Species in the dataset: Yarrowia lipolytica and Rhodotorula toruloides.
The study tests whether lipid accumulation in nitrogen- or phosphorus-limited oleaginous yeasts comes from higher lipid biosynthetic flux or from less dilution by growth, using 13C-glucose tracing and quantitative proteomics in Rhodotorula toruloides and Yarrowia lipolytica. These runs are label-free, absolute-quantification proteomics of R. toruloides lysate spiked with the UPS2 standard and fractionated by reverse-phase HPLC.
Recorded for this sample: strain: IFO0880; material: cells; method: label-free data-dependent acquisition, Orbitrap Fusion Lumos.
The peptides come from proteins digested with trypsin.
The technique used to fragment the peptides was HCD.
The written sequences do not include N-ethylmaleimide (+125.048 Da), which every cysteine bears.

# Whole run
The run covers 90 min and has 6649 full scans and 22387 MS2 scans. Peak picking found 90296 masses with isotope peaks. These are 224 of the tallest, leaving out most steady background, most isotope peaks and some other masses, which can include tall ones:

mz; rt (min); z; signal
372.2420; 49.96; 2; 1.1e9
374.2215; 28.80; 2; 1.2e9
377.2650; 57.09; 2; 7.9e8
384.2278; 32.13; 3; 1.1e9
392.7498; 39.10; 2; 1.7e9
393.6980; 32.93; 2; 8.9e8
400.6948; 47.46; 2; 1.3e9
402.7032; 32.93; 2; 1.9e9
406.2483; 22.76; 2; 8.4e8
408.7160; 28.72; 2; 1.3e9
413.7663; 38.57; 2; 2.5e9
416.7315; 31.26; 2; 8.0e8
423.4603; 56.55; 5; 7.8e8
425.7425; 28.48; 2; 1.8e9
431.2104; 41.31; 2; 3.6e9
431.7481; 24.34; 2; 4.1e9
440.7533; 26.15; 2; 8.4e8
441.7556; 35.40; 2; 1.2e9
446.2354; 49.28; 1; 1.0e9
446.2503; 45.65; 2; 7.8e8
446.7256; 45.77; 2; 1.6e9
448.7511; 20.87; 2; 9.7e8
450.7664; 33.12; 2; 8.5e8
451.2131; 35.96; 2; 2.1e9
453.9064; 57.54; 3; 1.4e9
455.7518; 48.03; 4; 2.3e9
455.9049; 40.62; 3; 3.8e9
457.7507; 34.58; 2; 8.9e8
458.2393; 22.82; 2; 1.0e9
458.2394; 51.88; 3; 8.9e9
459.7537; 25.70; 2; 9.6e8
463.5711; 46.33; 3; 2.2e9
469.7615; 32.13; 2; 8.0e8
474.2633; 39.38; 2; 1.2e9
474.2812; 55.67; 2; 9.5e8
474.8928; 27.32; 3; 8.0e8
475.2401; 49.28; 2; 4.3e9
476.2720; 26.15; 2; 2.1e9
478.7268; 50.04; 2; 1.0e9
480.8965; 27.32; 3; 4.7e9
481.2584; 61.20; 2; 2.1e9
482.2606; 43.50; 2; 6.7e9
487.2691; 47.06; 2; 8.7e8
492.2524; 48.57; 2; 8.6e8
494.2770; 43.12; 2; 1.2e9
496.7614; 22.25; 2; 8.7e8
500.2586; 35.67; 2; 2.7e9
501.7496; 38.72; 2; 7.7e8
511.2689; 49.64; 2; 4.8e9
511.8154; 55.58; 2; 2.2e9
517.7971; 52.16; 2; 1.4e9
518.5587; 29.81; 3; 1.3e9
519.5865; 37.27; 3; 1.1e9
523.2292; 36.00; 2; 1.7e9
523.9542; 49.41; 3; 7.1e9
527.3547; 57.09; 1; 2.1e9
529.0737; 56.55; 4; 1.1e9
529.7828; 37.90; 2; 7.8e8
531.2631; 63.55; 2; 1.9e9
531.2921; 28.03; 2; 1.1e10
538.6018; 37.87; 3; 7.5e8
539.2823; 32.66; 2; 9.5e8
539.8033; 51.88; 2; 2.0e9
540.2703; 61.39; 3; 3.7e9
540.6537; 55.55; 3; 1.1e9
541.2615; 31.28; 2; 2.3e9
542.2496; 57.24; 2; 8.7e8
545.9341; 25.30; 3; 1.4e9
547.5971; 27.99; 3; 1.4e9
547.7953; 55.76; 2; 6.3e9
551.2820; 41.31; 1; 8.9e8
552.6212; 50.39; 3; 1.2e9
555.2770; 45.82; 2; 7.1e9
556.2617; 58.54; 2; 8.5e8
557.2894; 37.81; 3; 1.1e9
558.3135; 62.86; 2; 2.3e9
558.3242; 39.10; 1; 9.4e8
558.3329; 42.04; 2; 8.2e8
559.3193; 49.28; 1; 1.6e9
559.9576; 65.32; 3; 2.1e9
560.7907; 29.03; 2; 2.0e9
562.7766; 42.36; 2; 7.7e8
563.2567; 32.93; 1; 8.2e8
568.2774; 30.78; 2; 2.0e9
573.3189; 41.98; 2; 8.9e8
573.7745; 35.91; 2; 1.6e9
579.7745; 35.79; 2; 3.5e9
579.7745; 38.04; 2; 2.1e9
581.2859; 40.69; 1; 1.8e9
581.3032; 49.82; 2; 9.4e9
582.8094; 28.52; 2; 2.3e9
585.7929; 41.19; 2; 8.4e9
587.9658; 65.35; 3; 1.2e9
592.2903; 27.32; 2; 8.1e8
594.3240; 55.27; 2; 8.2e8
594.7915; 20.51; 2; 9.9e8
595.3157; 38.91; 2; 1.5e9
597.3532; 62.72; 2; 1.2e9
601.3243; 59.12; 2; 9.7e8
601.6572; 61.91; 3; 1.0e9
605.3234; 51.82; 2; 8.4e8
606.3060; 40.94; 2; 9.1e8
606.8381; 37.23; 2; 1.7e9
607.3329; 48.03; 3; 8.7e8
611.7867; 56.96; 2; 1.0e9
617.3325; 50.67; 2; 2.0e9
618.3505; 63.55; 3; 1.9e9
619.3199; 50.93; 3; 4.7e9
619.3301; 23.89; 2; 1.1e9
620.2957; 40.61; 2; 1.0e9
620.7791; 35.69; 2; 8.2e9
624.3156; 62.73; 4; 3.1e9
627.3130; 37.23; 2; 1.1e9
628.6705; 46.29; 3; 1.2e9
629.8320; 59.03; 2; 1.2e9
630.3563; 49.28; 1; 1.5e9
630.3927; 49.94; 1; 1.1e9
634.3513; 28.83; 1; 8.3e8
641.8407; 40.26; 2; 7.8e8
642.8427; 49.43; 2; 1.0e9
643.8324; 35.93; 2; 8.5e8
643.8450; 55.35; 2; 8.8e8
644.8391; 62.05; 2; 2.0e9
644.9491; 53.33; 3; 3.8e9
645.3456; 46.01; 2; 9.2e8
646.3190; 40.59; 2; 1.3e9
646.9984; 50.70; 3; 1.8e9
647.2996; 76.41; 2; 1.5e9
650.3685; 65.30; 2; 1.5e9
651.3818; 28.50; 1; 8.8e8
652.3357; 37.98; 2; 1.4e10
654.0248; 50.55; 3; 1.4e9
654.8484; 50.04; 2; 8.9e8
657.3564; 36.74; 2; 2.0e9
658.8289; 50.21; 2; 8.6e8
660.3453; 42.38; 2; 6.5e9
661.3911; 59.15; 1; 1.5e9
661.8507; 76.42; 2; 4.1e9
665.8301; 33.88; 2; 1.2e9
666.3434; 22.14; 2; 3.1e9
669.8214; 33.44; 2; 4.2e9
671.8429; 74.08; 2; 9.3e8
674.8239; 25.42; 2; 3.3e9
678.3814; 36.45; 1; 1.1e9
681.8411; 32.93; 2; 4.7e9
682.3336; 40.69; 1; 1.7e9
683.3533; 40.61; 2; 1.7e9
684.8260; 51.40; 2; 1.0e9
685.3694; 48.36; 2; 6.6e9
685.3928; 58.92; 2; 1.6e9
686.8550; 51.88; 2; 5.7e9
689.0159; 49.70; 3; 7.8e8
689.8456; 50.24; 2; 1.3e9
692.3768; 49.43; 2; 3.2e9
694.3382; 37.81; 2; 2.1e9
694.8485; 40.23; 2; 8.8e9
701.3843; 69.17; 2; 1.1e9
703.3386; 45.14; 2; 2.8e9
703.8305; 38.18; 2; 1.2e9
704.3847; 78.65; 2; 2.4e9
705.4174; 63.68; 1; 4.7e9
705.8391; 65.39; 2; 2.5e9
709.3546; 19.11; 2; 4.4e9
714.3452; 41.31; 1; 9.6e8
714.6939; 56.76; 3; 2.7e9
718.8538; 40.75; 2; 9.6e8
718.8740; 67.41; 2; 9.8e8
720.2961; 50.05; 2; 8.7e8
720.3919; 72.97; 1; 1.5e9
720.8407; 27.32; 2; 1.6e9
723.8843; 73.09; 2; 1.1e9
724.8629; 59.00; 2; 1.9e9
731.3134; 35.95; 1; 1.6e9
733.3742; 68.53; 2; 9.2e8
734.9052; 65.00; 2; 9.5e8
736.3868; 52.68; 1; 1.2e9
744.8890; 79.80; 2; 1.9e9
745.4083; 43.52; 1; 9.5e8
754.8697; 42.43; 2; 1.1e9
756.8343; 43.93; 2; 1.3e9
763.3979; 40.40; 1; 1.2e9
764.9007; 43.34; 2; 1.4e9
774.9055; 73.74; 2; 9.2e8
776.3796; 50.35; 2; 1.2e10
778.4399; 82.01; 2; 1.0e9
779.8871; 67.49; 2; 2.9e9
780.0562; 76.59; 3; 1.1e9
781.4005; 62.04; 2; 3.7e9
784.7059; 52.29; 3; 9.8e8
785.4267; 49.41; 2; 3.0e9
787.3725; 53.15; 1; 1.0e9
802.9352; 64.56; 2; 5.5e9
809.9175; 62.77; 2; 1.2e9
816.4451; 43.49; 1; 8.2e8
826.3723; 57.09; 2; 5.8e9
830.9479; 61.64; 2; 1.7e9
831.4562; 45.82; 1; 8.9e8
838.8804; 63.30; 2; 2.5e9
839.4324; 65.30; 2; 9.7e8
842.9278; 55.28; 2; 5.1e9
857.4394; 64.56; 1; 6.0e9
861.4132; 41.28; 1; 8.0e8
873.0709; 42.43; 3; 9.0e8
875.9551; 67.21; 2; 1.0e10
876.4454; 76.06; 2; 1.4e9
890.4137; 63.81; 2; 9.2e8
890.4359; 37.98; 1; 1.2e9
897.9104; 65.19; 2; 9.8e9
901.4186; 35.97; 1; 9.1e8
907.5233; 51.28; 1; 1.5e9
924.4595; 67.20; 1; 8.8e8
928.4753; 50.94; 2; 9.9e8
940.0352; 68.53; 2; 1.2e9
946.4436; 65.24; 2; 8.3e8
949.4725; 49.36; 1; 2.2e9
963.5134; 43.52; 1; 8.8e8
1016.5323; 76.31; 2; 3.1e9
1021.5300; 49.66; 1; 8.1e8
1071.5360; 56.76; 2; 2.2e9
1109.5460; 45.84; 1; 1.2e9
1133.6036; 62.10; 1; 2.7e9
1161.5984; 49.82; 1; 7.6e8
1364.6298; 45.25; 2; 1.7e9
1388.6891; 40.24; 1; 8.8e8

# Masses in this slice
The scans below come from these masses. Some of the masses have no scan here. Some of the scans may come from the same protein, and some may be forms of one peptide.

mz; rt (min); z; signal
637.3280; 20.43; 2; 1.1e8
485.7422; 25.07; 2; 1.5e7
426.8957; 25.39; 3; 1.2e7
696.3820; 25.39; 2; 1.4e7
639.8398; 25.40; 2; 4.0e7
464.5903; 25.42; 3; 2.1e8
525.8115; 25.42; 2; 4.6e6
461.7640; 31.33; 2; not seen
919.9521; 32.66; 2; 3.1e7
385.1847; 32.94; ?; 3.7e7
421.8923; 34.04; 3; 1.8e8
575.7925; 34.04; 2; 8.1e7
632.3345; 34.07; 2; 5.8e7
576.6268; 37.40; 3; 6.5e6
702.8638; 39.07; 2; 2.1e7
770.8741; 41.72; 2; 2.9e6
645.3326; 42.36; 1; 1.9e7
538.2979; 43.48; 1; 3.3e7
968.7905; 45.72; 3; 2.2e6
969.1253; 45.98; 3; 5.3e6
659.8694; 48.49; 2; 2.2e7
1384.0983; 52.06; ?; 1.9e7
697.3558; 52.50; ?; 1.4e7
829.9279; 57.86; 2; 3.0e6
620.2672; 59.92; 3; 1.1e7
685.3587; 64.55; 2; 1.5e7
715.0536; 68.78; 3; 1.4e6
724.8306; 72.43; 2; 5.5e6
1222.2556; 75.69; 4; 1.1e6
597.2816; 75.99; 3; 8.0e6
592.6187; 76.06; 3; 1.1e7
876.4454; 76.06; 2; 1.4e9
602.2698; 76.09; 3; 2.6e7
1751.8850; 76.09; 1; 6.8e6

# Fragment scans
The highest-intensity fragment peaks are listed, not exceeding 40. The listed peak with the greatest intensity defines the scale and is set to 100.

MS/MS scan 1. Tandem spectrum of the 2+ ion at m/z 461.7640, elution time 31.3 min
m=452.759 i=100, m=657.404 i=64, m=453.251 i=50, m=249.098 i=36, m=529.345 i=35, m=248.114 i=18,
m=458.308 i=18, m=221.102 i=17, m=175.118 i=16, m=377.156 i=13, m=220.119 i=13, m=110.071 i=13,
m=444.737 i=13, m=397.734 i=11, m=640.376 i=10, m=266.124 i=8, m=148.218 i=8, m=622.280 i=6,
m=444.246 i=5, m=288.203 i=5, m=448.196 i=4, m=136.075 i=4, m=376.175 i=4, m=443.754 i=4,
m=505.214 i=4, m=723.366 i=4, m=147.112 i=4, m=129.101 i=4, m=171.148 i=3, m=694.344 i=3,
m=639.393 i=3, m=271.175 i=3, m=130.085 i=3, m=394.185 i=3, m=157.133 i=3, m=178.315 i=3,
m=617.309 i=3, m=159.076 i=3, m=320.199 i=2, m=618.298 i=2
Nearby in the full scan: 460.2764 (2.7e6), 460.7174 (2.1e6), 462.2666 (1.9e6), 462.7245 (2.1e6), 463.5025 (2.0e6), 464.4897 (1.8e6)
Assignment: QHQAGLIR
Certainty: very strong
Annotated peaks: [(110.071, "immonium H"), (175.118, "y1"), (248.114, "b2-H2O"), (249.098, "b2-NH3"), (266.124, "b2"), (271.175, "y2-NH3"), (288.203, "y2"), (376.175, "b3-H2O"), (377.156, "b3-NH3"), (394.185, "b3"), (397.734, "y7^2"), (448.196, "b4-NH3"), (452.759, "precursor-H2O^2"), (453.251, "precursor-NH3^2"), (458.308, "y4"), (505.214, "b5-NH3"), (529.345, "y5"), (617.309, "b6-H2O"), (618.298, "b6-NH3"), (640.376, "y6-NH3"), (657.404, "y6")]

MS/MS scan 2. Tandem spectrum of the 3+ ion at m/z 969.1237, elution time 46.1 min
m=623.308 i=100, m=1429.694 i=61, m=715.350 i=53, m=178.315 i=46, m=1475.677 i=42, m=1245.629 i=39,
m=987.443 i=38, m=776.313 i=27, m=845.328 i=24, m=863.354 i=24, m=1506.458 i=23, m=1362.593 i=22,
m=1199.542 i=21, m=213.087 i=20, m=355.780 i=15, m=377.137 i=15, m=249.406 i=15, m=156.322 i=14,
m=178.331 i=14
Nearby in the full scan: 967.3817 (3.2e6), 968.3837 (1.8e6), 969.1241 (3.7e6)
Assignment: RATVTGGNDDPDYLPSPPSAAQGASSSSAK with an M+1 precursor
Certainty: weak
Annotated peaks: [(213.087, "internal-DP"), (623.308, "y14^2"), (715.350, "y16^2"), (987.443, "b10"), (1362.593, "b13"), (1429.694, "y16"), (1475.677, "b14")]

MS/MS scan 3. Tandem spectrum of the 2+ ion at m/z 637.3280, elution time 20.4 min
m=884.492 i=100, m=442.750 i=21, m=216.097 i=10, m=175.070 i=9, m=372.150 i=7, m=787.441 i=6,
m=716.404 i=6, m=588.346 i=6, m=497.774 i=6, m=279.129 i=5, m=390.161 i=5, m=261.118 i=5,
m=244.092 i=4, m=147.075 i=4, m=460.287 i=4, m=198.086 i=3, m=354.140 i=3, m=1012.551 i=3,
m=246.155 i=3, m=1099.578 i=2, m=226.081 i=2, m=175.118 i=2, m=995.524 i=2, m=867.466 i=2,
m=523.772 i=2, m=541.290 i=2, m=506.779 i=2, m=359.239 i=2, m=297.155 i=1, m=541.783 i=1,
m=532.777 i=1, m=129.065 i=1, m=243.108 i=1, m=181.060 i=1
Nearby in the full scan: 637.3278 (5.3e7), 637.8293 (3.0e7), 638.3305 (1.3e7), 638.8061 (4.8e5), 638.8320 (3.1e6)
Assignment: SSSQPAQQTLAR
Certainty: very strong
Annotated peaks: [(147.075, "a2"), (175.070, "b2"), (175.118, "y1"), (198.086, "internal-SQ-H2O"), (216.097, "internal-SQ"), (244.092, "b3-H2O"), (246.155, "y2"), (297.155, "internal-QPA"), (359.239, "y3"), (372.150, "b4-H2O"), (390.161, "b4"), (442.750, "y8^2"), (460.287, "y4"), (497.774, "y9-H2O^2"), (506.779, "y9^2"), (541.290, "y10-H2O^2"), (541.783, "y10-NH3^2"), (588.346, "y5"), (716.404, "y6"), (787.441, "y7"), (867.466, "y8-NH3"), (884.492, "y8"), (995.524, "y9-NH3"), (1012.551, "y9"), (1099.578, "y10")]

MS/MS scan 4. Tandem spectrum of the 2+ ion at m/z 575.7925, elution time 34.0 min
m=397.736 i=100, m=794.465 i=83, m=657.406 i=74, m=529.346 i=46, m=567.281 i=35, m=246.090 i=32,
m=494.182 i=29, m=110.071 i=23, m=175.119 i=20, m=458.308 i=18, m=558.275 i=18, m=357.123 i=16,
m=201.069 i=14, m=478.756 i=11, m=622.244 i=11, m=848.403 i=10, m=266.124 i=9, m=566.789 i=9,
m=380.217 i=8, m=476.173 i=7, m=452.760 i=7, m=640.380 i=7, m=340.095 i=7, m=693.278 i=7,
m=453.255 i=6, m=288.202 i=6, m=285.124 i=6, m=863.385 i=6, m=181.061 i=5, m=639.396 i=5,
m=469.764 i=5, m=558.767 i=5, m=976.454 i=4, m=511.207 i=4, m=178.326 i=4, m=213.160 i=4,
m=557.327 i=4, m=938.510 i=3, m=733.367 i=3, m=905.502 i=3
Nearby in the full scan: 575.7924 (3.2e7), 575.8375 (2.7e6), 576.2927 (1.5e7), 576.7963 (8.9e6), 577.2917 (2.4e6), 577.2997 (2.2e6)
Relative to scan 1, the neutral mass is about 228.06 Da heavier. Recurring here: scan 1's y1, y2, y4, y5, y6 and y7^2. Shifted by that mass: scan 1's b2 to 494.182 (b3 here), b3 to 622.244 (b4 here).
Assignment: CQHQAGLIR
Certainty: very strong
Annotated peaks: [(110.071, "immonium H"), (175.119, "y1"), (201.069, "a1"), (266.124, "internal-QH"), (288.202, "y2"), (340.095, "b2-NH3"), (357.123, "b2"), (397.736, "y7^2"), (453.255, "y8-NH3^2"), (458.308, "y4"), (476.173, "b3-H2O"), (494.182, "b3"), (529.346, "y5"), (566.789, "precursor-H2O^2"), (567.281, "precursor-NH3^2"), (622.244, "b4"), (640.380, "y6-NH3"), (657.406, "y6"), (693.278, "b5"), (794.465, "y7"), (863.385, "b7"), (905.502, "y8-NH3")]

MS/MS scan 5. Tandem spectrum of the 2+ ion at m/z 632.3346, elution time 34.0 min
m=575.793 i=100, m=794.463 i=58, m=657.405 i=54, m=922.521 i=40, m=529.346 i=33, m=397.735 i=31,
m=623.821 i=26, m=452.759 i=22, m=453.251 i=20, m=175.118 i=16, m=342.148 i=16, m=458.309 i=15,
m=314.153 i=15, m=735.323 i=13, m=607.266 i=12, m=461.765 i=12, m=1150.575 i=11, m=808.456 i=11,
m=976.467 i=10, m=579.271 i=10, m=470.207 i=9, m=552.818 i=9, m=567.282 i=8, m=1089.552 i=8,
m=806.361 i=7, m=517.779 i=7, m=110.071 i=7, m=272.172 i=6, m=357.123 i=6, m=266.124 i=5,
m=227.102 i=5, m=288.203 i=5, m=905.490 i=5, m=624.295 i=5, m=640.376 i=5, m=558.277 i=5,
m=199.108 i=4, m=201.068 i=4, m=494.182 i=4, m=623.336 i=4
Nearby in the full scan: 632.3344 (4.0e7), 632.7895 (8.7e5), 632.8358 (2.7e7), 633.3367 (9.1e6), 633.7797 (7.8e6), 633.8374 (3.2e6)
Compared with scan 4, this peptide measures about 113.08 Da heavier. Recurring here: that scan's y1, y2, y4, y5, y6, y7 and y7^2. Moved by the same mass: that scan's b2 to 470.207 (b3 here), b3 to 607.266 (b4 here), b4 to 735.323 (b5 here), b5 to 806.361 (b6 here), b7 to 976.467 (b8 here).
Assignment: ICQHQAGLIR
Certainty: very strong
Annotated peaks: [(110.071, "immonium H"), (175.118, "y1"), (266.124, "internal-QH"), (288.203, "y2"), (314.153, "a2"), (342.148, "b2"), (357.123, "internal-CQ"), (397.735, "y7^2"), (453.251, "y8-NH3^2"), (458.309, "y4"), (461.765, "y8^2"), (470.207, "b3"), (494.182, "internal-CQH"), (529.346, "y5"), (567.282, "y9-NH3^2"), (575.793, "y9^2"), (579.271, "a4"), (607.266, "b4"), (623.821, "precursor-NH3^2"), (640.376, "y6-NH3"), (657.405, "y6"), (735.323, "b5"), (794.463, "y7"), (806.361, "b6"), (905.490, "y8-NH3"), (922.521, "y8"), (976.467, "b8"), (1089.552, "b9"), (1150.575, "y9")]

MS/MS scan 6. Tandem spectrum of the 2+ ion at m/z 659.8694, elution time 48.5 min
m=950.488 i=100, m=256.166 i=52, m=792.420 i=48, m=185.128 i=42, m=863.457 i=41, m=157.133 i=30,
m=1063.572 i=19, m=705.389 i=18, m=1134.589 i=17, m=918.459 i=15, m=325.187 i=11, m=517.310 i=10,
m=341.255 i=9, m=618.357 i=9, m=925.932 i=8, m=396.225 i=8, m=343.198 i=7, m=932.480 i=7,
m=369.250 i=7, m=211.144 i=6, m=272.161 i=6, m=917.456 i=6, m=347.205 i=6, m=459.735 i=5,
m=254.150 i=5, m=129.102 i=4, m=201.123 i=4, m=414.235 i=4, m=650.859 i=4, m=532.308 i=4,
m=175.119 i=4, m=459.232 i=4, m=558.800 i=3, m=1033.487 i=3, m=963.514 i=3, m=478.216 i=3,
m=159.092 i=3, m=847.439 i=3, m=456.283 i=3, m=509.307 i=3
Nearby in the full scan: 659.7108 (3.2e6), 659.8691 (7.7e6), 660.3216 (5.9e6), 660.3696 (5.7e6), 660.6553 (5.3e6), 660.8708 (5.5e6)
Assignment: LAALSASSTGLTAR
Certainty: very strong
Annotated peaks: [(157.133, "a2"), (175.119, "y1"), (185.128, "b2"), (201.123, "internal-LS"), (254.150, "internal-ALS-H2O"), (256.166, "b3"), (272.161, "internal-ALS"), (341.255, "a4"), (343.198, "internal-AALS"), (347.205, "y3"), (369.250, "b4"), (456.283, "b5"), (509.307, "b6-H2O"), (517.310, "y5"), (558.800, "y12-H2O^2"), (618.357, "y6"), (650.859, "precursor-H2O^2"), (705.389, "y7"), (792.420, "y8"), (863.457, "y9"), (932.480, "y10-H2O"), (950.488, "y10"), (1063.572, "y11")]

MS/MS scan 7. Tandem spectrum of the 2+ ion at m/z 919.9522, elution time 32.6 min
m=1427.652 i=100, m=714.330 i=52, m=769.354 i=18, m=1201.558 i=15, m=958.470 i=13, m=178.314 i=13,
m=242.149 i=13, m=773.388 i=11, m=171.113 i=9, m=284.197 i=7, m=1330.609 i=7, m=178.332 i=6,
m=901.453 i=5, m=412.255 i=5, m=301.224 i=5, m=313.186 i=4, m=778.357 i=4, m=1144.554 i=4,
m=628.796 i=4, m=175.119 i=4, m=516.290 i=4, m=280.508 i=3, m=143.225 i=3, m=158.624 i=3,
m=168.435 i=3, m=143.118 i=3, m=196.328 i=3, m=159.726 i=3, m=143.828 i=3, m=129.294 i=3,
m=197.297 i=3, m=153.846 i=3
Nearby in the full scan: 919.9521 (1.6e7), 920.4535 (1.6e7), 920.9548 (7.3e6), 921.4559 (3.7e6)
Assignment: VAIQPEGGEGQGAEQAAAR
Certainty: very strong
Annotated peaks: [(143.118, "a2"), (171.113, "b2"), (175.119, "y1"), (242.149, "internal-IQ"), (284.197, "b3"), (313.186, "internal-AIQ"), (412.255, "b4"), (516.290, "y5"), (714.330, "y15^2"), (769.354, "y16-H2O^2"), (773.388, "y8"), (778.357, "y16^2"), (901.453, "y9"), (958.470, "y10"), (1201.558, "y13"), (1330.609, "y14"), (1427.652, "y15")]

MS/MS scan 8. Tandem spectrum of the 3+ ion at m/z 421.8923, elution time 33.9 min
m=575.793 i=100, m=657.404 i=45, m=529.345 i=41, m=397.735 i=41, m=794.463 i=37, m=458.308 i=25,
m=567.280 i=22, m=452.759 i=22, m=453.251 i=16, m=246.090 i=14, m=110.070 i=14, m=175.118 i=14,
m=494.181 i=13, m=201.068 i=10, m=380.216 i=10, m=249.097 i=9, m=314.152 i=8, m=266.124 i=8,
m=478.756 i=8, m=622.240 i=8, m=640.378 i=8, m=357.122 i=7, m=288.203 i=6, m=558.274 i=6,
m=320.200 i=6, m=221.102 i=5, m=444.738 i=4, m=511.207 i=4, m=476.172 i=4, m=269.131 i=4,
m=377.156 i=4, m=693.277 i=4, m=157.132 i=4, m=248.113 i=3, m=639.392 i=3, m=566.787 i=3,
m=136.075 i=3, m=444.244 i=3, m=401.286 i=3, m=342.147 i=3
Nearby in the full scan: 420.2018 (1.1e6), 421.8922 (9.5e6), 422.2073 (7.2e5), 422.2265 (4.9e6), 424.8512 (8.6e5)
Same neutral mass as scan 5, at another charge and at about the same time. Shared peaks include that scan's y1, y2, y4, y5, y6, y7, y7^2 and y9^2.
Assignment: ICQHQAGLIR
Certainty: very strong
Annotated peaks: [(110.070, "immonium H"), (175.118, "y1"), (266.124, "internal-QH"), (288.203, "y2"), (314.152, "a2"), (342.147, "b2"), (357.122, "internal-CQ"), (397.735, "y7^2"), (401.286, "y3"), (453.251, "y8-NH3^2"), (458.308, "y4"), (494.181, "internal-CQH"), (529.345, "y5"), (567.280, "y9-NH3^2"), (575.793, "y9^2"), (622.240, "internal-CQHQ"), (640.378, "y6-NH3"), (657.404, "y6"), (794.463, "y7")]

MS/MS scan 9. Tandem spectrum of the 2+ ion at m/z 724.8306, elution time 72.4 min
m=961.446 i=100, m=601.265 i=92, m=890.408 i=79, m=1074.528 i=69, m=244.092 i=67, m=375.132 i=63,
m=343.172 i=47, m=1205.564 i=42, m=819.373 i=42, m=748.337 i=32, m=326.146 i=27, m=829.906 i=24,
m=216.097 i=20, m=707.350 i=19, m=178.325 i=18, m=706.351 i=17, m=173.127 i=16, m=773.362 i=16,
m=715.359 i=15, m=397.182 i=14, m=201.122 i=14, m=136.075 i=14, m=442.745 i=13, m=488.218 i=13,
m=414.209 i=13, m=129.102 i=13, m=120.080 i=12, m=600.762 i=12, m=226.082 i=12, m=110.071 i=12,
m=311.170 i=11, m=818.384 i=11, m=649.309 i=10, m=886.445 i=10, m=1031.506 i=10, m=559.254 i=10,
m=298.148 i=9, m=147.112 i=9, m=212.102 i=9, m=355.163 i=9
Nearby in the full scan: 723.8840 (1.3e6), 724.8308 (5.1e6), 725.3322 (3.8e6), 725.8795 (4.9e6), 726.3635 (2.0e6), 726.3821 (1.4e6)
Assignment: NEMLAAAFPECK
Certainty: very strong
Annotated peaks: [(120.080, "immonium F"), (129.102, "y1-H2O"), (147.112, "y1"), (216.097, "a2"), (226.082, "b2-H2O"), (244.092, "b2"), (375.132, "b3"), (488.218, "b4"), (559.254, "b5"), (601.265, "y4"), (748.337, "y5"), (819.373, "y6"), (890.408, "y7"), (961.446, "y8"), (1074.528, "y9"), (1205.564, "y10")]

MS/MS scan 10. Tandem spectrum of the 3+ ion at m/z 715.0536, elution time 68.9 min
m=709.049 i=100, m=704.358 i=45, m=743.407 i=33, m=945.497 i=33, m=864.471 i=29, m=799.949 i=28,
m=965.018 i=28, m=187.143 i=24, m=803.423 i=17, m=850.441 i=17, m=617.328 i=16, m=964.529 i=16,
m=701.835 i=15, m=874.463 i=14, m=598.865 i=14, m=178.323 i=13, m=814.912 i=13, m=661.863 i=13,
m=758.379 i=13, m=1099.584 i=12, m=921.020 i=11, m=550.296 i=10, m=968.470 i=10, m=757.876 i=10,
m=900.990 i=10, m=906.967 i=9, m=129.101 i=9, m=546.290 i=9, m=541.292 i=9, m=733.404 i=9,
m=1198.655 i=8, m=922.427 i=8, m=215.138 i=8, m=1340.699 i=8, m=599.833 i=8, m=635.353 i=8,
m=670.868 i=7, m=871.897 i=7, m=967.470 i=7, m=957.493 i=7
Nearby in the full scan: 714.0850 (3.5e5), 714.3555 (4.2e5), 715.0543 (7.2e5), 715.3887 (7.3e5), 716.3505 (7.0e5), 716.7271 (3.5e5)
Assignment: TLQTPHPPNLVAAVSAADAAAK
Certainty: very strong
Annotated peaks: [(129.101, "y1-H2O"), (187.143, "a2"), (215.138, "b2"), (541.292, "b5"), (546.290, "y6"), (550.296, "b10^2"), (599.833, "b11^2"), (617.328, "y7"), (635.353, "b12^2"), (661.863, "b13-H2O^2"), (670.868, "b13^2"), (704.358, "y8"), (709.049, "precursor-H2O^3"), (733.404, "y16^2"), (758.379, "b7-NH3"), (803.423, "y9"), (874.463, "y10"), (900.990, "y19^2"), (945.497, "y11"), (965.018, "y20^2"), (1099.584, "b10"), (1198.655, "b11")]

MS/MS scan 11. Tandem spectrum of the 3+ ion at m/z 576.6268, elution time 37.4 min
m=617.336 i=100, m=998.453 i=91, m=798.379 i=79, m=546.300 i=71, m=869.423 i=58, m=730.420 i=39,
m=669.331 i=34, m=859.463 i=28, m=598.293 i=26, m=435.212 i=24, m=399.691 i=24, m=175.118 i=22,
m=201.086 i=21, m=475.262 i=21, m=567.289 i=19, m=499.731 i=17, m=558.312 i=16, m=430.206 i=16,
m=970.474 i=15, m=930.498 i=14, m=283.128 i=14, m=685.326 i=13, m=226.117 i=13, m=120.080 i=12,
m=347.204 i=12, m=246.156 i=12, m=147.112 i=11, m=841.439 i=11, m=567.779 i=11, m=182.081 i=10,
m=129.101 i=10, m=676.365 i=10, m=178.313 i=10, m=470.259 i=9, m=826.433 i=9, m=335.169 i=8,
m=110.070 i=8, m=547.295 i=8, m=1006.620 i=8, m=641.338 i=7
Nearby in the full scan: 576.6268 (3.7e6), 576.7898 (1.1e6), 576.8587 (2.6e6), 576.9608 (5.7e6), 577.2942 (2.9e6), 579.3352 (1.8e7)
Assignment: RGSEPAAEAELAAQTAR
Certainty: very strong
Annotated peaks: [(175.118, "y1"), (201.086, "internal-AE"), (246.156, "y2"), (335.169, "b7^2"), (347.204, "y3"), (399.691, "b8^2"), (430.206, "b4"), (435.212, "b9^2"), (475.262, "y4"), (499.731, "b10^2"), (546.300, "y5"), (598.293, "b6"), (617.336, "y6"), (641.338, "a7"), (669.331, "b7"), (730.420, "y7"), (798.379, "b8"), (859.463, "y8"), (930.498, "y9"), (998.453, "b10")]

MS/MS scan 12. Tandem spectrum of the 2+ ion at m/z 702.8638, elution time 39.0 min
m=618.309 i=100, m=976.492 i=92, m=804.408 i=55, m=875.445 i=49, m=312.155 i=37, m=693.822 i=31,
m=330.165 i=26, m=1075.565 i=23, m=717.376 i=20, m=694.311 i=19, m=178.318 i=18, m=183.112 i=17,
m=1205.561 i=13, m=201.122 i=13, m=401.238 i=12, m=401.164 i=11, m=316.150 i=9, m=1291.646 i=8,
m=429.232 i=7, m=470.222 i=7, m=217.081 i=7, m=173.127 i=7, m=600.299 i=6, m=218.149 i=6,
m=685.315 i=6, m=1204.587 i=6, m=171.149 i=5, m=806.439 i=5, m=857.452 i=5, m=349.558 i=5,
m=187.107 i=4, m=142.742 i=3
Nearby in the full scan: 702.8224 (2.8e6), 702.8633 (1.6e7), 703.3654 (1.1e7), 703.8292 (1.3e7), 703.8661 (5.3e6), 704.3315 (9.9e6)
Assignment: LSEVTASVPSTDAK
Certainty: very strong
Annotated peaks: [(173.127, "a2"), (183.112, "b2-H2O"), (187.107, "internal-SV"), (201.122, "b2"), (217.081, "internal-SE"), (218.149, "y2"), (312.155, "b3-H2O"), (316.150, "y3-NH3"), (330.165, "b3"), (401.164, "internal-PSTD"), (401.238, "a4"), (429.232, "b4"), (600.299, "y6-H2O"), (618.309, "y6"), (717.376, "y7"), (804.408, "y8"), (875.445, "y9"), (976.492, "y10"), (1075.565, "y11"), (1204.587, "y12"), (1291.646, "y13")]

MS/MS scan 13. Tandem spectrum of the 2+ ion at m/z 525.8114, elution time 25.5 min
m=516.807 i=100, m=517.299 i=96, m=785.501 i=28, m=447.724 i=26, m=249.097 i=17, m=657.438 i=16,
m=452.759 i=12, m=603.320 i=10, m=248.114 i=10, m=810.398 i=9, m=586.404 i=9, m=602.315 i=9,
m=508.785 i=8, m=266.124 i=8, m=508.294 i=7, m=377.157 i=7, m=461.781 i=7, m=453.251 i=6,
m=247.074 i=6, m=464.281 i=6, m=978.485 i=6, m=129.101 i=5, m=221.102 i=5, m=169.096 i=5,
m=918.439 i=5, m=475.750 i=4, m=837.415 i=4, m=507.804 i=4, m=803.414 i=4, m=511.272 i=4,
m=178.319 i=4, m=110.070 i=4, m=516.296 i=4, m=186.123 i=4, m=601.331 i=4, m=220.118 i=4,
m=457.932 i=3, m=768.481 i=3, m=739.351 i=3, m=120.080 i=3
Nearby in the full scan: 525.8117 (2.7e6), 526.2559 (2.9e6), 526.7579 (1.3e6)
Against scan 1, this peptide measures about 128.09 Da heavier. Recurring here: scan 1's b2. Shifted by that mass, divided by the ion's charge: scan 1's y4 to 586.404 (y5 here), y5 to 657.438 (y6 here), y6 to 785.501 (y7 here), y7^2 to 461.781 (y8^2 here).
Assignment: QHQAGLIRK
Certainty: very strong
Annotated peaks: [(110.070, "immonium H"), (129.101, "y1-H2O"), (248.114, "b2-H2O"), (249.097, "b2-NH3"), (266.124, "b2"), (377.157, "b3-NH3"), (452.759, "b8^2"), (461.781, "y8^2"), (516.807, "precursor-H2O^2"), (517.299, "precursor-NH3^2"), (586.404, "y5"), (657.438, "y6"), (768.481, "y7-NH3"), (785.501, "y7")]

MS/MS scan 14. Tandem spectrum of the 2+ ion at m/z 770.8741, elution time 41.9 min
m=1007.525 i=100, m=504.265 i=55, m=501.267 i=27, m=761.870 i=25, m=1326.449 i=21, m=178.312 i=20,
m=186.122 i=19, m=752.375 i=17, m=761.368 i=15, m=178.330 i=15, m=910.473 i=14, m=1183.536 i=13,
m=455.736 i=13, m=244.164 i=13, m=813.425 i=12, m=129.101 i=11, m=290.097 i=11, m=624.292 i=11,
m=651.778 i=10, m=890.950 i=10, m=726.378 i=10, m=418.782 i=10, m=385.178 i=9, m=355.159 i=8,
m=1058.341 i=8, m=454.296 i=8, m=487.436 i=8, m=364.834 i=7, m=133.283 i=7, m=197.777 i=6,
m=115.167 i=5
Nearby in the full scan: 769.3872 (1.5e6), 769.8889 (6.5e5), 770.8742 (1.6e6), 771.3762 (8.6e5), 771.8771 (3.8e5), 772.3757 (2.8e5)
Assignment: SSDMLPPPASAPSQR
Certainty: strong
Annotated peaks: [(290.097, "b3"), (455.736, "y9^2"), (504.265, "y10^2"), (761.870, "precursor-H2O^2"), (813.425, "y8"), (910.473, "y9"), (1007.525, "y10")]

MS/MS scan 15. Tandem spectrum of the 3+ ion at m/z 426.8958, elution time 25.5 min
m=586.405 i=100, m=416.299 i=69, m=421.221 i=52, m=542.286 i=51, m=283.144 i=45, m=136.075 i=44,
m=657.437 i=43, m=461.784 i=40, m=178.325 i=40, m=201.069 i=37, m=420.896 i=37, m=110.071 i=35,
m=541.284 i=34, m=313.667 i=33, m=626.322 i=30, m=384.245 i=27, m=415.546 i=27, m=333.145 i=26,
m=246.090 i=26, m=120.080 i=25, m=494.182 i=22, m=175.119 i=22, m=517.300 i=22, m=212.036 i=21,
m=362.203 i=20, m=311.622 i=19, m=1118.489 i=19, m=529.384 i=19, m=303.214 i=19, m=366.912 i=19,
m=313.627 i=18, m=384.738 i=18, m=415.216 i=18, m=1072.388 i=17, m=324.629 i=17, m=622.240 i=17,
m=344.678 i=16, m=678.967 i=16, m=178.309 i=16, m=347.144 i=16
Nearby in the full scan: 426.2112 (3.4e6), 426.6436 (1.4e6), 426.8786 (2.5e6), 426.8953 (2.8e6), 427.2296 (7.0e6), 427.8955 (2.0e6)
Compared with scan 4, the neutral mass is about 128.10 Da heavier. The peaks in common include that scan's b3 and b4. Shifted by that mass, divided by the ion's charge: that scan's y1 to 303.214 (y2 here), y2 to 416.299 (y3 here), y4 to 586.405 (y5 here), y5 to 657.437 (y6 here), y7^2 to 461.784 (y8^2 here).
Assignment: CQHQAGLIRK
Certainty: very strong
Annotated peaks: [(110.071, "immonium H"), (201.069, "a1"), (303.214, "y2"), (311.622, "b4^2"), (347.144, "b5^2"), (384.738, "y7-NH3^2"), (416.299, "y3"), (420.896, "precursor-H2O^3"), (421.221, "precursor-NH3^3"), (461.784, "y8^2"), (494.182, "b3"), (517.300, "y9-NH3^2"), (529.384, "y4"), (586.405, "y5"), (622.240, "b4"), (657.437, "y6")]

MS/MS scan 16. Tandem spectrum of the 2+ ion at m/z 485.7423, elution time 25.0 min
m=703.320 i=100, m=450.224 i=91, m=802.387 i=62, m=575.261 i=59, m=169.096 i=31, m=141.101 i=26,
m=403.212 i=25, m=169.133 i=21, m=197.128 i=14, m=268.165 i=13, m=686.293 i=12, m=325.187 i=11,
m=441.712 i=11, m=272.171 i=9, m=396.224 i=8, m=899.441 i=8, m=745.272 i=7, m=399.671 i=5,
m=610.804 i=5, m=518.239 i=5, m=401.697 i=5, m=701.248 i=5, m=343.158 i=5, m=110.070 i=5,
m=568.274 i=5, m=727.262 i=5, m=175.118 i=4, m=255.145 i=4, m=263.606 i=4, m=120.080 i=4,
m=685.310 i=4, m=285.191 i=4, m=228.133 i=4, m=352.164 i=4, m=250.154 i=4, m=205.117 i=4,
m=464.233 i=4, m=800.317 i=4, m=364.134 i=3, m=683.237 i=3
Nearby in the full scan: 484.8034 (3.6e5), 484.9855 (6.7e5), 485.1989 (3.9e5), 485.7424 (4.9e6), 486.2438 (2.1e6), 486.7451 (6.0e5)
Assignment: APVQGDMPR
Certainty: very strong
Annotated peaks: [(141.101, "a2"), (169.096, "b2"), (169.133, "internal-PV-CO"), (175.118, "y1"), (197.128, "internal-PV"), (228.133, "internal-VQ"), (250.154, "b3-H2O"), (255.145, "y2-NH3"), (268.165, "b3"), (272.171, "y2"), (325.187, "internal-PVQ"), (343.158, "y6-H2O^2"), (352.164, "y6^2"), (396.224, "b4"), (401.697, "y7^2"), (403.212, "y3"), (441.712, "y8-NH3^2"), (450.224, "y8^2"), (518.239, "y4"), (568.274, "b6"), (575.261, "y5"), (685.310, "y6-H2O"), (686.293, "y6-NH3"), (703.320, "y6"), (802.387, "y7"), (899.441, "y8")]

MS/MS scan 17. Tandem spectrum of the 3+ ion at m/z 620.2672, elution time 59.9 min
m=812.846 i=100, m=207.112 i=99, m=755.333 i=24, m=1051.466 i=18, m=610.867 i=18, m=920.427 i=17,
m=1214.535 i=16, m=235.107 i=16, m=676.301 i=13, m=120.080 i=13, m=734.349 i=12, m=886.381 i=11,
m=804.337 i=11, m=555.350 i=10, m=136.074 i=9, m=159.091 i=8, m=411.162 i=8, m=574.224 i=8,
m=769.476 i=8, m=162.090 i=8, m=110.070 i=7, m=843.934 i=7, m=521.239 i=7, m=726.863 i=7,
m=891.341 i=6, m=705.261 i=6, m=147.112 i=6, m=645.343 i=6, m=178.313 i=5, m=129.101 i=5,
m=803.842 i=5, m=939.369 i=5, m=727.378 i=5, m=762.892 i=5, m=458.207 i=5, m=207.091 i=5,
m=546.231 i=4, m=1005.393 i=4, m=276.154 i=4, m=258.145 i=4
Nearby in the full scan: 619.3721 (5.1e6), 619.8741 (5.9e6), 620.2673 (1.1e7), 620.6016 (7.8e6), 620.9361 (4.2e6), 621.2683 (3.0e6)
Assignment: SFDGTHYMWNVNMEK
Certainty: very strong
Annotated peaks: [(110.070, "immonium H"), (120.080, "immonium F"), (129.101, "y1-H2O"), (136.074, "immonium Y"), (147.112, "y1"), (159.091, "immonium W"), (207.112, "a2"), (235.107, "b2"), (258.145, "y2-H2O"), (276.154, "y2"), (411.162, "internal-DGTH"), (521.239, "y4"), (676.301, "y10^2"), (734.349, "y6"), (755.333, "y12^2"), (803.842, "y13-H2O^2"), (804.337, "y13-NH3^2"), (812.846, "y13^2"), (886.381, "y14^2"), (920.427, "y7"), (939.369, "b8"), (1051.466, "y8"), (1214.535, "y9")]

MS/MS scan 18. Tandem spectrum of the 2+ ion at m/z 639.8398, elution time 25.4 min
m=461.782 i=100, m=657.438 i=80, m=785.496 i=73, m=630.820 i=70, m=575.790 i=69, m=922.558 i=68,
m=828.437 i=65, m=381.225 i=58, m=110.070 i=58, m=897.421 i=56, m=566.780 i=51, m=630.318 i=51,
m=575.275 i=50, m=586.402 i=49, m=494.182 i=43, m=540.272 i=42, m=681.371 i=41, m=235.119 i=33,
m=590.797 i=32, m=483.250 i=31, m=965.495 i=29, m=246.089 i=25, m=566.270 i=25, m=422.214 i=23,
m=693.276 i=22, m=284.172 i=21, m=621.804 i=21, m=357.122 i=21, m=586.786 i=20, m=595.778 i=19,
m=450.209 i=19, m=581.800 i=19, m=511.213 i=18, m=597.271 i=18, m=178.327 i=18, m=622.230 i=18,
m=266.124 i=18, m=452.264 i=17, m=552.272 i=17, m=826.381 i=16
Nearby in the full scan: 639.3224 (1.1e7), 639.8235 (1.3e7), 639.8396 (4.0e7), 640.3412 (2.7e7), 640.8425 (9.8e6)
Same neutral mass as scan 15, in a different charge state and at about the same time. Shared peaks include scan 15's b3, y5, y6 and y8^2.
Assignment: CQHQAGLIRK
Certainty: very strong
Annotated peaks: [(110.070, "immonium H"), (357.122, "b2"), (461.782, "y8^2"), (494.182, "b3"), (566.780, "b9^2"), (586.402, "y5"), (657.438, "y6"), (693.276, "b5"), (785.496, "y7"), (922.558, "y8")]

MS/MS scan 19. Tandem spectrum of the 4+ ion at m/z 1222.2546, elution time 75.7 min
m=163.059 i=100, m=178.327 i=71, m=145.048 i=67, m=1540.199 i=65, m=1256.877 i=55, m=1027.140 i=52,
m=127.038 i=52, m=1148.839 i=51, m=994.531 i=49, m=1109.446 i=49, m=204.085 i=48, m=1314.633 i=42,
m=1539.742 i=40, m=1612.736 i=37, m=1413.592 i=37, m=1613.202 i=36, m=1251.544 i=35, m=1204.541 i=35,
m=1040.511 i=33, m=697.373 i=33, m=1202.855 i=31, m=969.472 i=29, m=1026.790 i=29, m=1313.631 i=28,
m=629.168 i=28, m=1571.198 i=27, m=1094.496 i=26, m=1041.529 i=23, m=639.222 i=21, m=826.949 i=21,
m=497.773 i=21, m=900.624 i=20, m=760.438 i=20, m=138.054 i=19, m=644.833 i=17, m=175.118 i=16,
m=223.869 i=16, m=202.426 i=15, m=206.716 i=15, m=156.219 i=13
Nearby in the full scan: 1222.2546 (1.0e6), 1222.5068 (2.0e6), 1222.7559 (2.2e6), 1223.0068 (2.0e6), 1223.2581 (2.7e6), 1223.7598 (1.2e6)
Assignment: unknown

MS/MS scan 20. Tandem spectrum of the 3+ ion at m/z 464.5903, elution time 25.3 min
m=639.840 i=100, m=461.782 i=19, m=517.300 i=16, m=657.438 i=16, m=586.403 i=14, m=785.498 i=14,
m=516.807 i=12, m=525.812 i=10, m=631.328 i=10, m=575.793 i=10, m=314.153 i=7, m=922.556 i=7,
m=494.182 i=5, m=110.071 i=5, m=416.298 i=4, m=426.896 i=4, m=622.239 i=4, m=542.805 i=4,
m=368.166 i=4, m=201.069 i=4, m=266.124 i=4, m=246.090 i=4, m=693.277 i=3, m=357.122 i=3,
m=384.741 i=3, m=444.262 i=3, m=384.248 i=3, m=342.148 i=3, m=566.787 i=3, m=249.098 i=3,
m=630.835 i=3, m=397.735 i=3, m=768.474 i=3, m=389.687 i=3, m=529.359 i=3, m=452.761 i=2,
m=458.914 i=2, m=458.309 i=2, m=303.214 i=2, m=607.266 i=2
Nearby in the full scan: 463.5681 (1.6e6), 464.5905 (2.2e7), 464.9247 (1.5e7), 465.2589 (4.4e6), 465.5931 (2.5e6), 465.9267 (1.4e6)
Relative to scan 15, this peptide measures about 113.08 Da heavier. The two peak together, so the shorter may have broken off the longer in the ion source. Recurring here: scan 15's y2, y3, y5, y6 and y8^2. Shifted by that mass, divided by the ion's charge: scan 15's b3 to 607.266 (b4 here), b4^2 to 368.166 (b5^2 here).
Assignment: ICQHQAGLIRK
Certainty: very strong
Annotated peaks: [(110.071, "immonium H"), (266.124, "internal-QH"), (303.214, "y2"), (314.153, "a2"), (342.148, "b2"), (357.122, "internal-CQ"), (368.166, "b5^2"), (384.741, "y7-NH3^2"), (416.298, "y3"), (426.896, "y10^3"), (458.914, "precursor-NH3^3"), (461.782, "y8^2"), (494.182, "internal-CQH"), (517.300, "y9-NH3^2"), (525.812, "y9^2"), (586.403, "y5"), (607.266, "b4"), (622.239, "internal-CQHQ"), (631.328, "y10-NH3^2"), (639.840, "y10^2"), (657.438, "y6"), (768.474, "y7-NH3"), (785.498, "y7"), (922.556, "y8")]

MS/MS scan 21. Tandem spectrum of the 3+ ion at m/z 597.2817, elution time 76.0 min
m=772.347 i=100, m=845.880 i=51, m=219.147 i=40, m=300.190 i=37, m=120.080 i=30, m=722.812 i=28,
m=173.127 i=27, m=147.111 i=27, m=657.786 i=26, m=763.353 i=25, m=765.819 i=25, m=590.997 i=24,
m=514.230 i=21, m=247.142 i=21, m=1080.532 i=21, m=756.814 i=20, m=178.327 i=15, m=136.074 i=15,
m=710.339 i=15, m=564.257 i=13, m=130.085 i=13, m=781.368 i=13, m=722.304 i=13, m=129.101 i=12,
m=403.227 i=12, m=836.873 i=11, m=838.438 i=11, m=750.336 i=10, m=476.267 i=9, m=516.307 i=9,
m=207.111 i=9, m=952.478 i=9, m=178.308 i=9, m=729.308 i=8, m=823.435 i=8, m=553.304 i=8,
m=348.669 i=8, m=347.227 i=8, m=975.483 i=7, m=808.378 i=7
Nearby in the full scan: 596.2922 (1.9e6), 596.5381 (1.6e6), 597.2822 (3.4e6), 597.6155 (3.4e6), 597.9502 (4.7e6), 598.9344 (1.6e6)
Assignment: VFVGNLPFDATDESIK, carrying a calcium ion in place of two protons (+37.947 Da) at an undetermined site
Certainty: weak
Annotated peaks: [(120.080, "immonium F"), (129.101, "y1-H2O"), (130.085, "y1-NH3"), (147.111, "y1"), (219.147, "a2"), (247.142, "b2"), (347.227, "y3"), (403.227, "b4"), (476.267, "y4"), (564.257, "y15^3"), (722.812, "y13^2"), (772.347, "y14^2"), (836.873, "y15-H2O^2"), (845.880, "y15^2")]

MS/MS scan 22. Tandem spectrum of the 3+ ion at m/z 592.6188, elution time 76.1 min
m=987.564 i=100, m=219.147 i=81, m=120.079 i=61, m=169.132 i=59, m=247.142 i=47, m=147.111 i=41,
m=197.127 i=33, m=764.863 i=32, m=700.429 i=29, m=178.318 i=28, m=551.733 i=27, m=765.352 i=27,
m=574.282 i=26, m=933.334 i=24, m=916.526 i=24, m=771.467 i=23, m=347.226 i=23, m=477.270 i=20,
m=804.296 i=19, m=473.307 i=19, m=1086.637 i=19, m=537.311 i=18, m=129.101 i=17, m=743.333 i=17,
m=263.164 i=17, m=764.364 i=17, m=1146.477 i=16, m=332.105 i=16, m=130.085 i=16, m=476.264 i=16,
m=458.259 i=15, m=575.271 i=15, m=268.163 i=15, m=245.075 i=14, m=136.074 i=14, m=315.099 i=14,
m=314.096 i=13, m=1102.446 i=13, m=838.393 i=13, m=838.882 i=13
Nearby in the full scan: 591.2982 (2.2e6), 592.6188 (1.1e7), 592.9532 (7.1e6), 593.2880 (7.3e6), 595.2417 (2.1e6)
Assignment: VFVGNLPFDATDESIK plus an aluminium ion in place of three protons (+23.958 Da), site not determined
Certainty: weak
Annotated peaks: [(120.079, "immonium F"), (129.101, "y1-H2O"), (130.085, "y1-NH3"), (147.111, "y1"), (219.147, "a2"), (247.142, "b2"), (314.096, "internal-DES-H2O"), (332.105, "internal-DES"), (347.226, "y3"), (458.259, "y4-H2O"), (476.264, "y4"), (765.352, "y14^2"), (838.882, "y15^2"), (1146.477, "y10")]

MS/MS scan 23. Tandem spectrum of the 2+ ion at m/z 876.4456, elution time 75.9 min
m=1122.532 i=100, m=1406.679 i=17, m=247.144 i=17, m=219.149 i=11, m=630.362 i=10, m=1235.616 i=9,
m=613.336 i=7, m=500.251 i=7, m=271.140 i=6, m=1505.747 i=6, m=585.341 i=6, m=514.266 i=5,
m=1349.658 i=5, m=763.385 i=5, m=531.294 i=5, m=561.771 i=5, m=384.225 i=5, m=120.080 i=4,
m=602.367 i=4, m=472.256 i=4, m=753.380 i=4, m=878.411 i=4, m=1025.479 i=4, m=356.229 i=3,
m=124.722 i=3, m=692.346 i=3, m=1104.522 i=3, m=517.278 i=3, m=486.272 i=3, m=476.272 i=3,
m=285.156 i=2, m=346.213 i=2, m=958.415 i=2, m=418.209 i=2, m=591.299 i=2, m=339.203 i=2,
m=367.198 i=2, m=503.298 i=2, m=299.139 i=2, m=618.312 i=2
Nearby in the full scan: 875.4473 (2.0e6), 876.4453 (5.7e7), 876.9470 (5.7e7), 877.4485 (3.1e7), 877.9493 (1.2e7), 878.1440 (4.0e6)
Assignment: VFVGNLPFDATDESIK
Certainty: very strong
Annotated peaks: [(120.080, "immonium F"), (219.149, "a2"), (247.144, "b2"), (271.140, "internal-VGN"), (285.156, "internal-GNL"), (346.213, "b3"), (384.225, "internal-VGNL"), (418.209, "internal-FVGN"), (472.256, "internal-NLPF"), (476.272, "y4"), (500.251, "b5-NH3"), (517.278, "b5"), (561.771, "y10^2"), (591.299, "y5"), (602.367, "a6"), (613.336, "b6-NH3"), (618.312, "y11^2"), (630.362, "b6"), (692.346, "y6"), (753.380, "y14^2"), (763.385, "y7"), (878.411, "y8"), (1025.479, "y9"), (1104.522, "y10-H2O"), (1122.532, "y10"), (1235.616, "y11"), (1349.658, "y12"), (1406.679, "y13"), (1505.747, "y14")]

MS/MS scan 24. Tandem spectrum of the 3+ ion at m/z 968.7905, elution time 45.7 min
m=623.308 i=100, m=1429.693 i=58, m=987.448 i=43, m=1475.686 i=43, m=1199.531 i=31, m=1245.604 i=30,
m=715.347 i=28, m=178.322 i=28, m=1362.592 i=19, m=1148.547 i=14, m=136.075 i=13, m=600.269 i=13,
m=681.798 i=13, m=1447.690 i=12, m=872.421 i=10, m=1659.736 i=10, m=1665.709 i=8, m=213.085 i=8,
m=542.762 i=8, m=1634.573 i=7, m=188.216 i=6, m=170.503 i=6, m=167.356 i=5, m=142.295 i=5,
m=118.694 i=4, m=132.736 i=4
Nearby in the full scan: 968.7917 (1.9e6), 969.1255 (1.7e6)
Assignment: RATVTGGNDDPDYLPSPPSAAQGASSSSAK
Certainty: strong
Annotated peaks: [(136.075, "immonium Y"), (213.085, "internal-DP"), (542.762, "b11^2"), (600.269, "b12^2"), (623.308, "y14^2"), (681.798, "b13^2"), (715.347, "y16^2"), (872.421, "b9"), (987.448, "b10"), (1148.547, "y13"), (1199.531, "b12"), (1245.604, "y14"), (1362.592, "b13"), (1429.693, "y16"), (1447.690, "a14"), (1475.686, "b14"), (1659.736, "b16")]

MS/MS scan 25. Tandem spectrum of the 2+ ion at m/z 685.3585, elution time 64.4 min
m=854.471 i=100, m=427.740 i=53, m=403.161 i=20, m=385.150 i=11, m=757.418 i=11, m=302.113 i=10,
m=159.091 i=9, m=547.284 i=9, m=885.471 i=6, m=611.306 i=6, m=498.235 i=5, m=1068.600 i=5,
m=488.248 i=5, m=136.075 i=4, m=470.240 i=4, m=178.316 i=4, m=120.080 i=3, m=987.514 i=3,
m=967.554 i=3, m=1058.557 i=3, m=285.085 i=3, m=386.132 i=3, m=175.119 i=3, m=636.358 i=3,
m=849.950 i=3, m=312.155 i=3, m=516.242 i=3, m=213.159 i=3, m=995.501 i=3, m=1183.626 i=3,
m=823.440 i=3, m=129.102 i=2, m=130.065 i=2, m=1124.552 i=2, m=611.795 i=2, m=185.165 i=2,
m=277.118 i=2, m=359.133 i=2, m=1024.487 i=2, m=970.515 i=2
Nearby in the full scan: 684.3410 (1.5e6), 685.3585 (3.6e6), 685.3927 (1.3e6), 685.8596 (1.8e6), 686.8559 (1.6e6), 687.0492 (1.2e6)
Assignment: WDTLPPIPSTSR
Certainty: very strong
Annotated peaks: [(159.091, "immonium W"), (175.119, "y1"), (302.113, "b2"), (385.150, "b3-H2O"), (403.161, "b3"), (427.740, "y8^2"), (488.248, "a4"), (498.235, "b4-H2O"), (516.242, "b4"), (547.284, "y5"), (757.418, "y7"), (823.440, "b7"), (854.471, "y8"), (967.554, "y9"), (1068.600, "y10"), (1183.626, "y11")]

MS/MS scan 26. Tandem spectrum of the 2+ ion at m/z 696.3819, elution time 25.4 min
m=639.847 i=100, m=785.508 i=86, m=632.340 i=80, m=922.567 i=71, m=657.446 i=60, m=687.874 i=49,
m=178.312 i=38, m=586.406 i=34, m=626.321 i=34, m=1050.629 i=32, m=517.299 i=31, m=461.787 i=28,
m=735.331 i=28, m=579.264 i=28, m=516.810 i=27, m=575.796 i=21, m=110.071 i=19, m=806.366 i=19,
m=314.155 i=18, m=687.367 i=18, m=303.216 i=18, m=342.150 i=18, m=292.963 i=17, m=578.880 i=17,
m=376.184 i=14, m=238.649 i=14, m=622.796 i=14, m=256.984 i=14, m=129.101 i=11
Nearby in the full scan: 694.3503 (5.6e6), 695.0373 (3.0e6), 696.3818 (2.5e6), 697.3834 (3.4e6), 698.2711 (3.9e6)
The same neutral mass as scan 20, at another charge and at about the same time. The peaks in common include that scan's b2, y2, y5, y6, y7, y8, y8^2 and y10^2.
Assignment: ICQHQAGLIRK
Certainty: very strong
Annotated peaks: [(110.071, "immonium H"), (303.216, "y2"), (314.155, "a2"), (342.150, "b2"), (461.787, "y8^2"), (517.299, "y9-NH3^2"), (586.406, "y5"), (639.847, "y10^2"), (657.446, "y6"), (687.874, "precursor-NH3^2"), (735.331, "b5"), (785.508, "y7"), (806.366, "b6"), (922.567, "y8"), (1050.629, "y9")]

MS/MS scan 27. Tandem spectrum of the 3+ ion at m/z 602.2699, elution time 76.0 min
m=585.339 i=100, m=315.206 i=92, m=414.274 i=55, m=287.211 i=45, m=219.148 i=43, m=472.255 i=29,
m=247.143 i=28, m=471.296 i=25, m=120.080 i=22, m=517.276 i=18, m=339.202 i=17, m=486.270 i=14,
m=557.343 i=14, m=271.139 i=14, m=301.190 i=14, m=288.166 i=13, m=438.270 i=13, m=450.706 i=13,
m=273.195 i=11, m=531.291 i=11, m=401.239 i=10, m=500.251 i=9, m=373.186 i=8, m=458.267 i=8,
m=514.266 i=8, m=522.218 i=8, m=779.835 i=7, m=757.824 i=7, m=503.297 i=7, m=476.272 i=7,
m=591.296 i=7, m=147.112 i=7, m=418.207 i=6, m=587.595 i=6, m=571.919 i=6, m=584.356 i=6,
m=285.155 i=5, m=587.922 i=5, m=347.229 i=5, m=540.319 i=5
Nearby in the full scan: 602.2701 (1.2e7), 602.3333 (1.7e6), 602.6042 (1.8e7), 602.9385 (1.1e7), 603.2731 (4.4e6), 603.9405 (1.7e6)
Assignment: VFVGNLPFDATDESIK, carrying an iron(III) ion in place of three protons (+52.911 Da) at an undetermined site
Certainty: weak
Annotated peaks: [(120.080, "immonium F"), (147.112, "y1"), (219.148, "a2"), (247.143, "b2"), (271.139, "internal-VGN"), (285.155, "internal-GNL"), (347.229, "y3"), (373.186, "y7-H2O^2"), (418.207, "internal-FVGN"), (458.267, "y4-H2O"), (472.255, "internal-NLPF"), (476.272, "y4"), (500.251, "b5-NH3"), (517.276, "b5"), (591.296, "y5"), (779.835, "y14^2")]

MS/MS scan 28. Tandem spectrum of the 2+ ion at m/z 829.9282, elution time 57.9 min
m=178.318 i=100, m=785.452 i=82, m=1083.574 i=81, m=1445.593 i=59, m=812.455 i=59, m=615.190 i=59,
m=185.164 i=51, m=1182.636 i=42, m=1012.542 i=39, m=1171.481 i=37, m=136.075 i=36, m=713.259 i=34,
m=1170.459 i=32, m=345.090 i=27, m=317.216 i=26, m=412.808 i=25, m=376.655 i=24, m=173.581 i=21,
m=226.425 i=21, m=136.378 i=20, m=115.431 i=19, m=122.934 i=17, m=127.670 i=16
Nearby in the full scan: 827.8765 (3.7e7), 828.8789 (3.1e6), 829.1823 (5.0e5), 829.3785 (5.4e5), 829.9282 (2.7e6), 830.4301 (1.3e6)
Assignment: QNSFVAAEPELVAQR
Certainty: strong
Annotated peaks: [(812.455, "y7"), (1012.542, "y9"), (1083.574, "y10"), (1182.636, "y11")]

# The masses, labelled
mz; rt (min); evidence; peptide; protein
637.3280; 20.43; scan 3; SSSQPAQQTLAR; Proteophosphoglycan ppg4 (A0A2T0AFB4)
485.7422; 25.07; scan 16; APVQGDMPR; histidine kinase (A0A0K3CRZ3)
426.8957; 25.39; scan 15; CQHQAGLIRK; FGENESH: predicted gene_6.216 protein (A0A061B553)
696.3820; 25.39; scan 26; ICQHQAGLIRK; FGENESH: predicted gene_6.216 protein (A0A061B553)
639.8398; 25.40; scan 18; CQHQAGLIRK; FGENESH: predicted gene_6.216 protein (A0A061B553)
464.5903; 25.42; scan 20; ICQHQAGLIRK; FGENESH: predicted gene_6.216 protein (A0A061B553)
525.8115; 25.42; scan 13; QHQAGLIRK; FGENESH: predicted gene_6.216 protein (A0A061B553)
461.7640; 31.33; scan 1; QHQAGLIR; FGENESH: predicted gene_6.216 protein (A0A061B553)
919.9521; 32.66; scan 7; VAIQPEGGEGQGAEQAAAR; FGENESH: predicted gene_12.179 protein (A0A0K3CMF4)
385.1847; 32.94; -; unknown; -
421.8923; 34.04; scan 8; ICQHQAGLIR; FGENESH: predicted gene_6.216 protein (A0A061B553)
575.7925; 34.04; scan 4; CQHQAGLIR; FGENESH: predicted gene_6.216 protein (A0A061B553)
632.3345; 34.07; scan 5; ICQHQAGLIR; FGENESH: predicted gene_6.216 protein (A0A061B553)
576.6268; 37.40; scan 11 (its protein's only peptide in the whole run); RGSEPAAEAELAAQTAR; BY PROTMAP: gi|472580564|gb|EMS18353.1| MFS efflux transporter [Rhodosporidium toruloides NP11] gi|647403523|emb|CDR49626.1| RHTO0S29e00188g1_1 [Rhodosporidium toruloides] (A0A0K3CNA1) (rests on one peptide)
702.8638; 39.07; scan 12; LSEVTASVPSTDAK; histidine kinase (A0A0K3CRZ3)
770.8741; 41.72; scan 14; SSDMLPPPASAPSQR; histidine kinase (A0A0K3CRZ3)
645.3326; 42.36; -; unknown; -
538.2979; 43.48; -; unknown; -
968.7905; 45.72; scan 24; RATVTGGNDDPDYLPSPPSAAQGASSSSAK; BY PROTMAP: gi|472580434|gb|EMS18234.1| Homeodomain-like containing protein [Rhodosporidium toruloides NP11] gi|647395147|emb|CDR36351.1| RHTO0S02e00826g1_1 [Rhodosporidium toruloides] (A0A0K3C4K6)
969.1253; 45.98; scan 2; RATVTGGNDDPDYLPSPPSAAQGASSSSAK with an M+1 precursor (uncertain); BY PROTMAP: gi|472580434|gb|EMS18234.1| Homeodomain-like containing protein [Rhodosporidium toruloides NP11] gi|647395147|emb|CDR36351.1| RHTO0S02e00826g1_1 [Rhodosporidium toruloides] (A0A0K3C4K6), if the peptide is right
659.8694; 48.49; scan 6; LAALSASSTGLTAR; Proteophosphoglycan ppg4 (A0A2T0AFB4)
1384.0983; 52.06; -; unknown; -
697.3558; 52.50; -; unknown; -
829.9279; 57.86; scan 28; QNSFVAAEPELVAQR; histidine kinase (A0A0K3CRZ3)
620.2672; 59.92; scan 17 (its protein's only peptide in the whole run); SFDGTHYMWNVNMEK; Uncharacterized protein (A0A2S9ZYI7) (rests on one peptide)
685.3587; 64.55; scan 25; WDTLPPIPSTSR; BY PROTMAP: gi|472580434|gb|EMS18234.1| Homeodomain-like containing protein [Rhodosporidium toruloides NP11] gi|647395147|emb|CDR36351.1| RHTO0S02e00826g1_1 [Rhodosporidium toruloides] (A0A0K3C4K6)
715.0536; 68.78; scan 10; TLQTPHPPNLVAAVSAADAAAK; histidine kinase (A0A0K3CRZ3)
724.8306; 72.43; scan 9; NEMLAAAFPECK; FGENESH: predicted gene_12.179 protein (A0A0K3CMF4)
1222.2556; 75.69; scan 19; unknown; -
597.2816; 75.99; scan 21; VFVGNLPFDATDESIK with a calcium ion in place of two protons (+37.947 Da); the site is not settled (only a guess); FGENESH: predicted gene_12.179 protein (A0A0K3CMF4), if the peptide is right
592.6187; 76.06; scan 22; VFVGNLPFDATDESIK + an aluminium ion in place of three protons (+23.958 Da) (site open) (only a guess); FGENESH: predicted gene_12.179 protein (A0A0K3CMF4), if the peptide is right
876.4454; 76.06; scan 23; VFVGNLPFDATDESIK; FGENESH: predicted gene_12.179 protein (A0A0K3CMF4)
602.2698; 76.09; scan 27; VFVGNLPFDATDESIK and an iron(III) ion in place of three protons (+52.911 Da), position not fixed by the fragments (only a guess); FGENESH: predicted gene_12.179 protein (A0A0K3CMF4), if the peptide is right
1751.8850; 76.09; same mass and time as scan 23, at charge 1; VFVGNLPFDATDESIK; FGENESH: predicted gene_12.179 protein (A0A0K3CMF4)

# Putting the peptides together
- Scans 1, 4, 5, 8, 13, 15, 18, 20 and 26: 6 peptides of FGENESH: predicted gene_6.216 protein (FGENESH: predicted gene_6.216, A0A061B553). These scans cover residues 23-33 of its 56 residues.
- Scans 3 and 6: 2 peptides of Proteophosphoglycan ppg4 (AAT19DRAFT_12117, A0A2T0AFB4). These scans cover residues 76-89 and 648-659 of its 1439 residues.
- Scans 7, 9 and 23: 3 peptides of FGENESH: predicted gene_12.179 protein (FGENESH: predicted gene_12.179, A0A0K3CMF4). These scans cover residues 38-53, 278-289 and 342-360 of its 390 residues. Scans 21, 22 and 27 may belong here too.
- Scans 10, 12, 14, 16 and 28: 5 peptides of histidine kinase (FGENESH: predicted gene_11.303, A0A0K3CRZ3). These scans cover residues 265-279, 850-864, 1299-1307, 1561-1582 and 1589-1602 of its 1632 residues.
- Scans 24 and 25: 2 peptides of BY PROTMAP: gi|472580434|gb|EMS18234.1| Homeodomain-like containing protein [Rhodosporidium toruloides NP11] gi|647395147|emb|CDR36351.1| RHTO0S02e00826g1_1 [Rhodosporidium toruloides] (FGENESH: predicted gene_1.425, A0A0K3C4K6). These scans cover residues 420-431 and 490-519 of its 688 residues. Scan 2 may belong here too.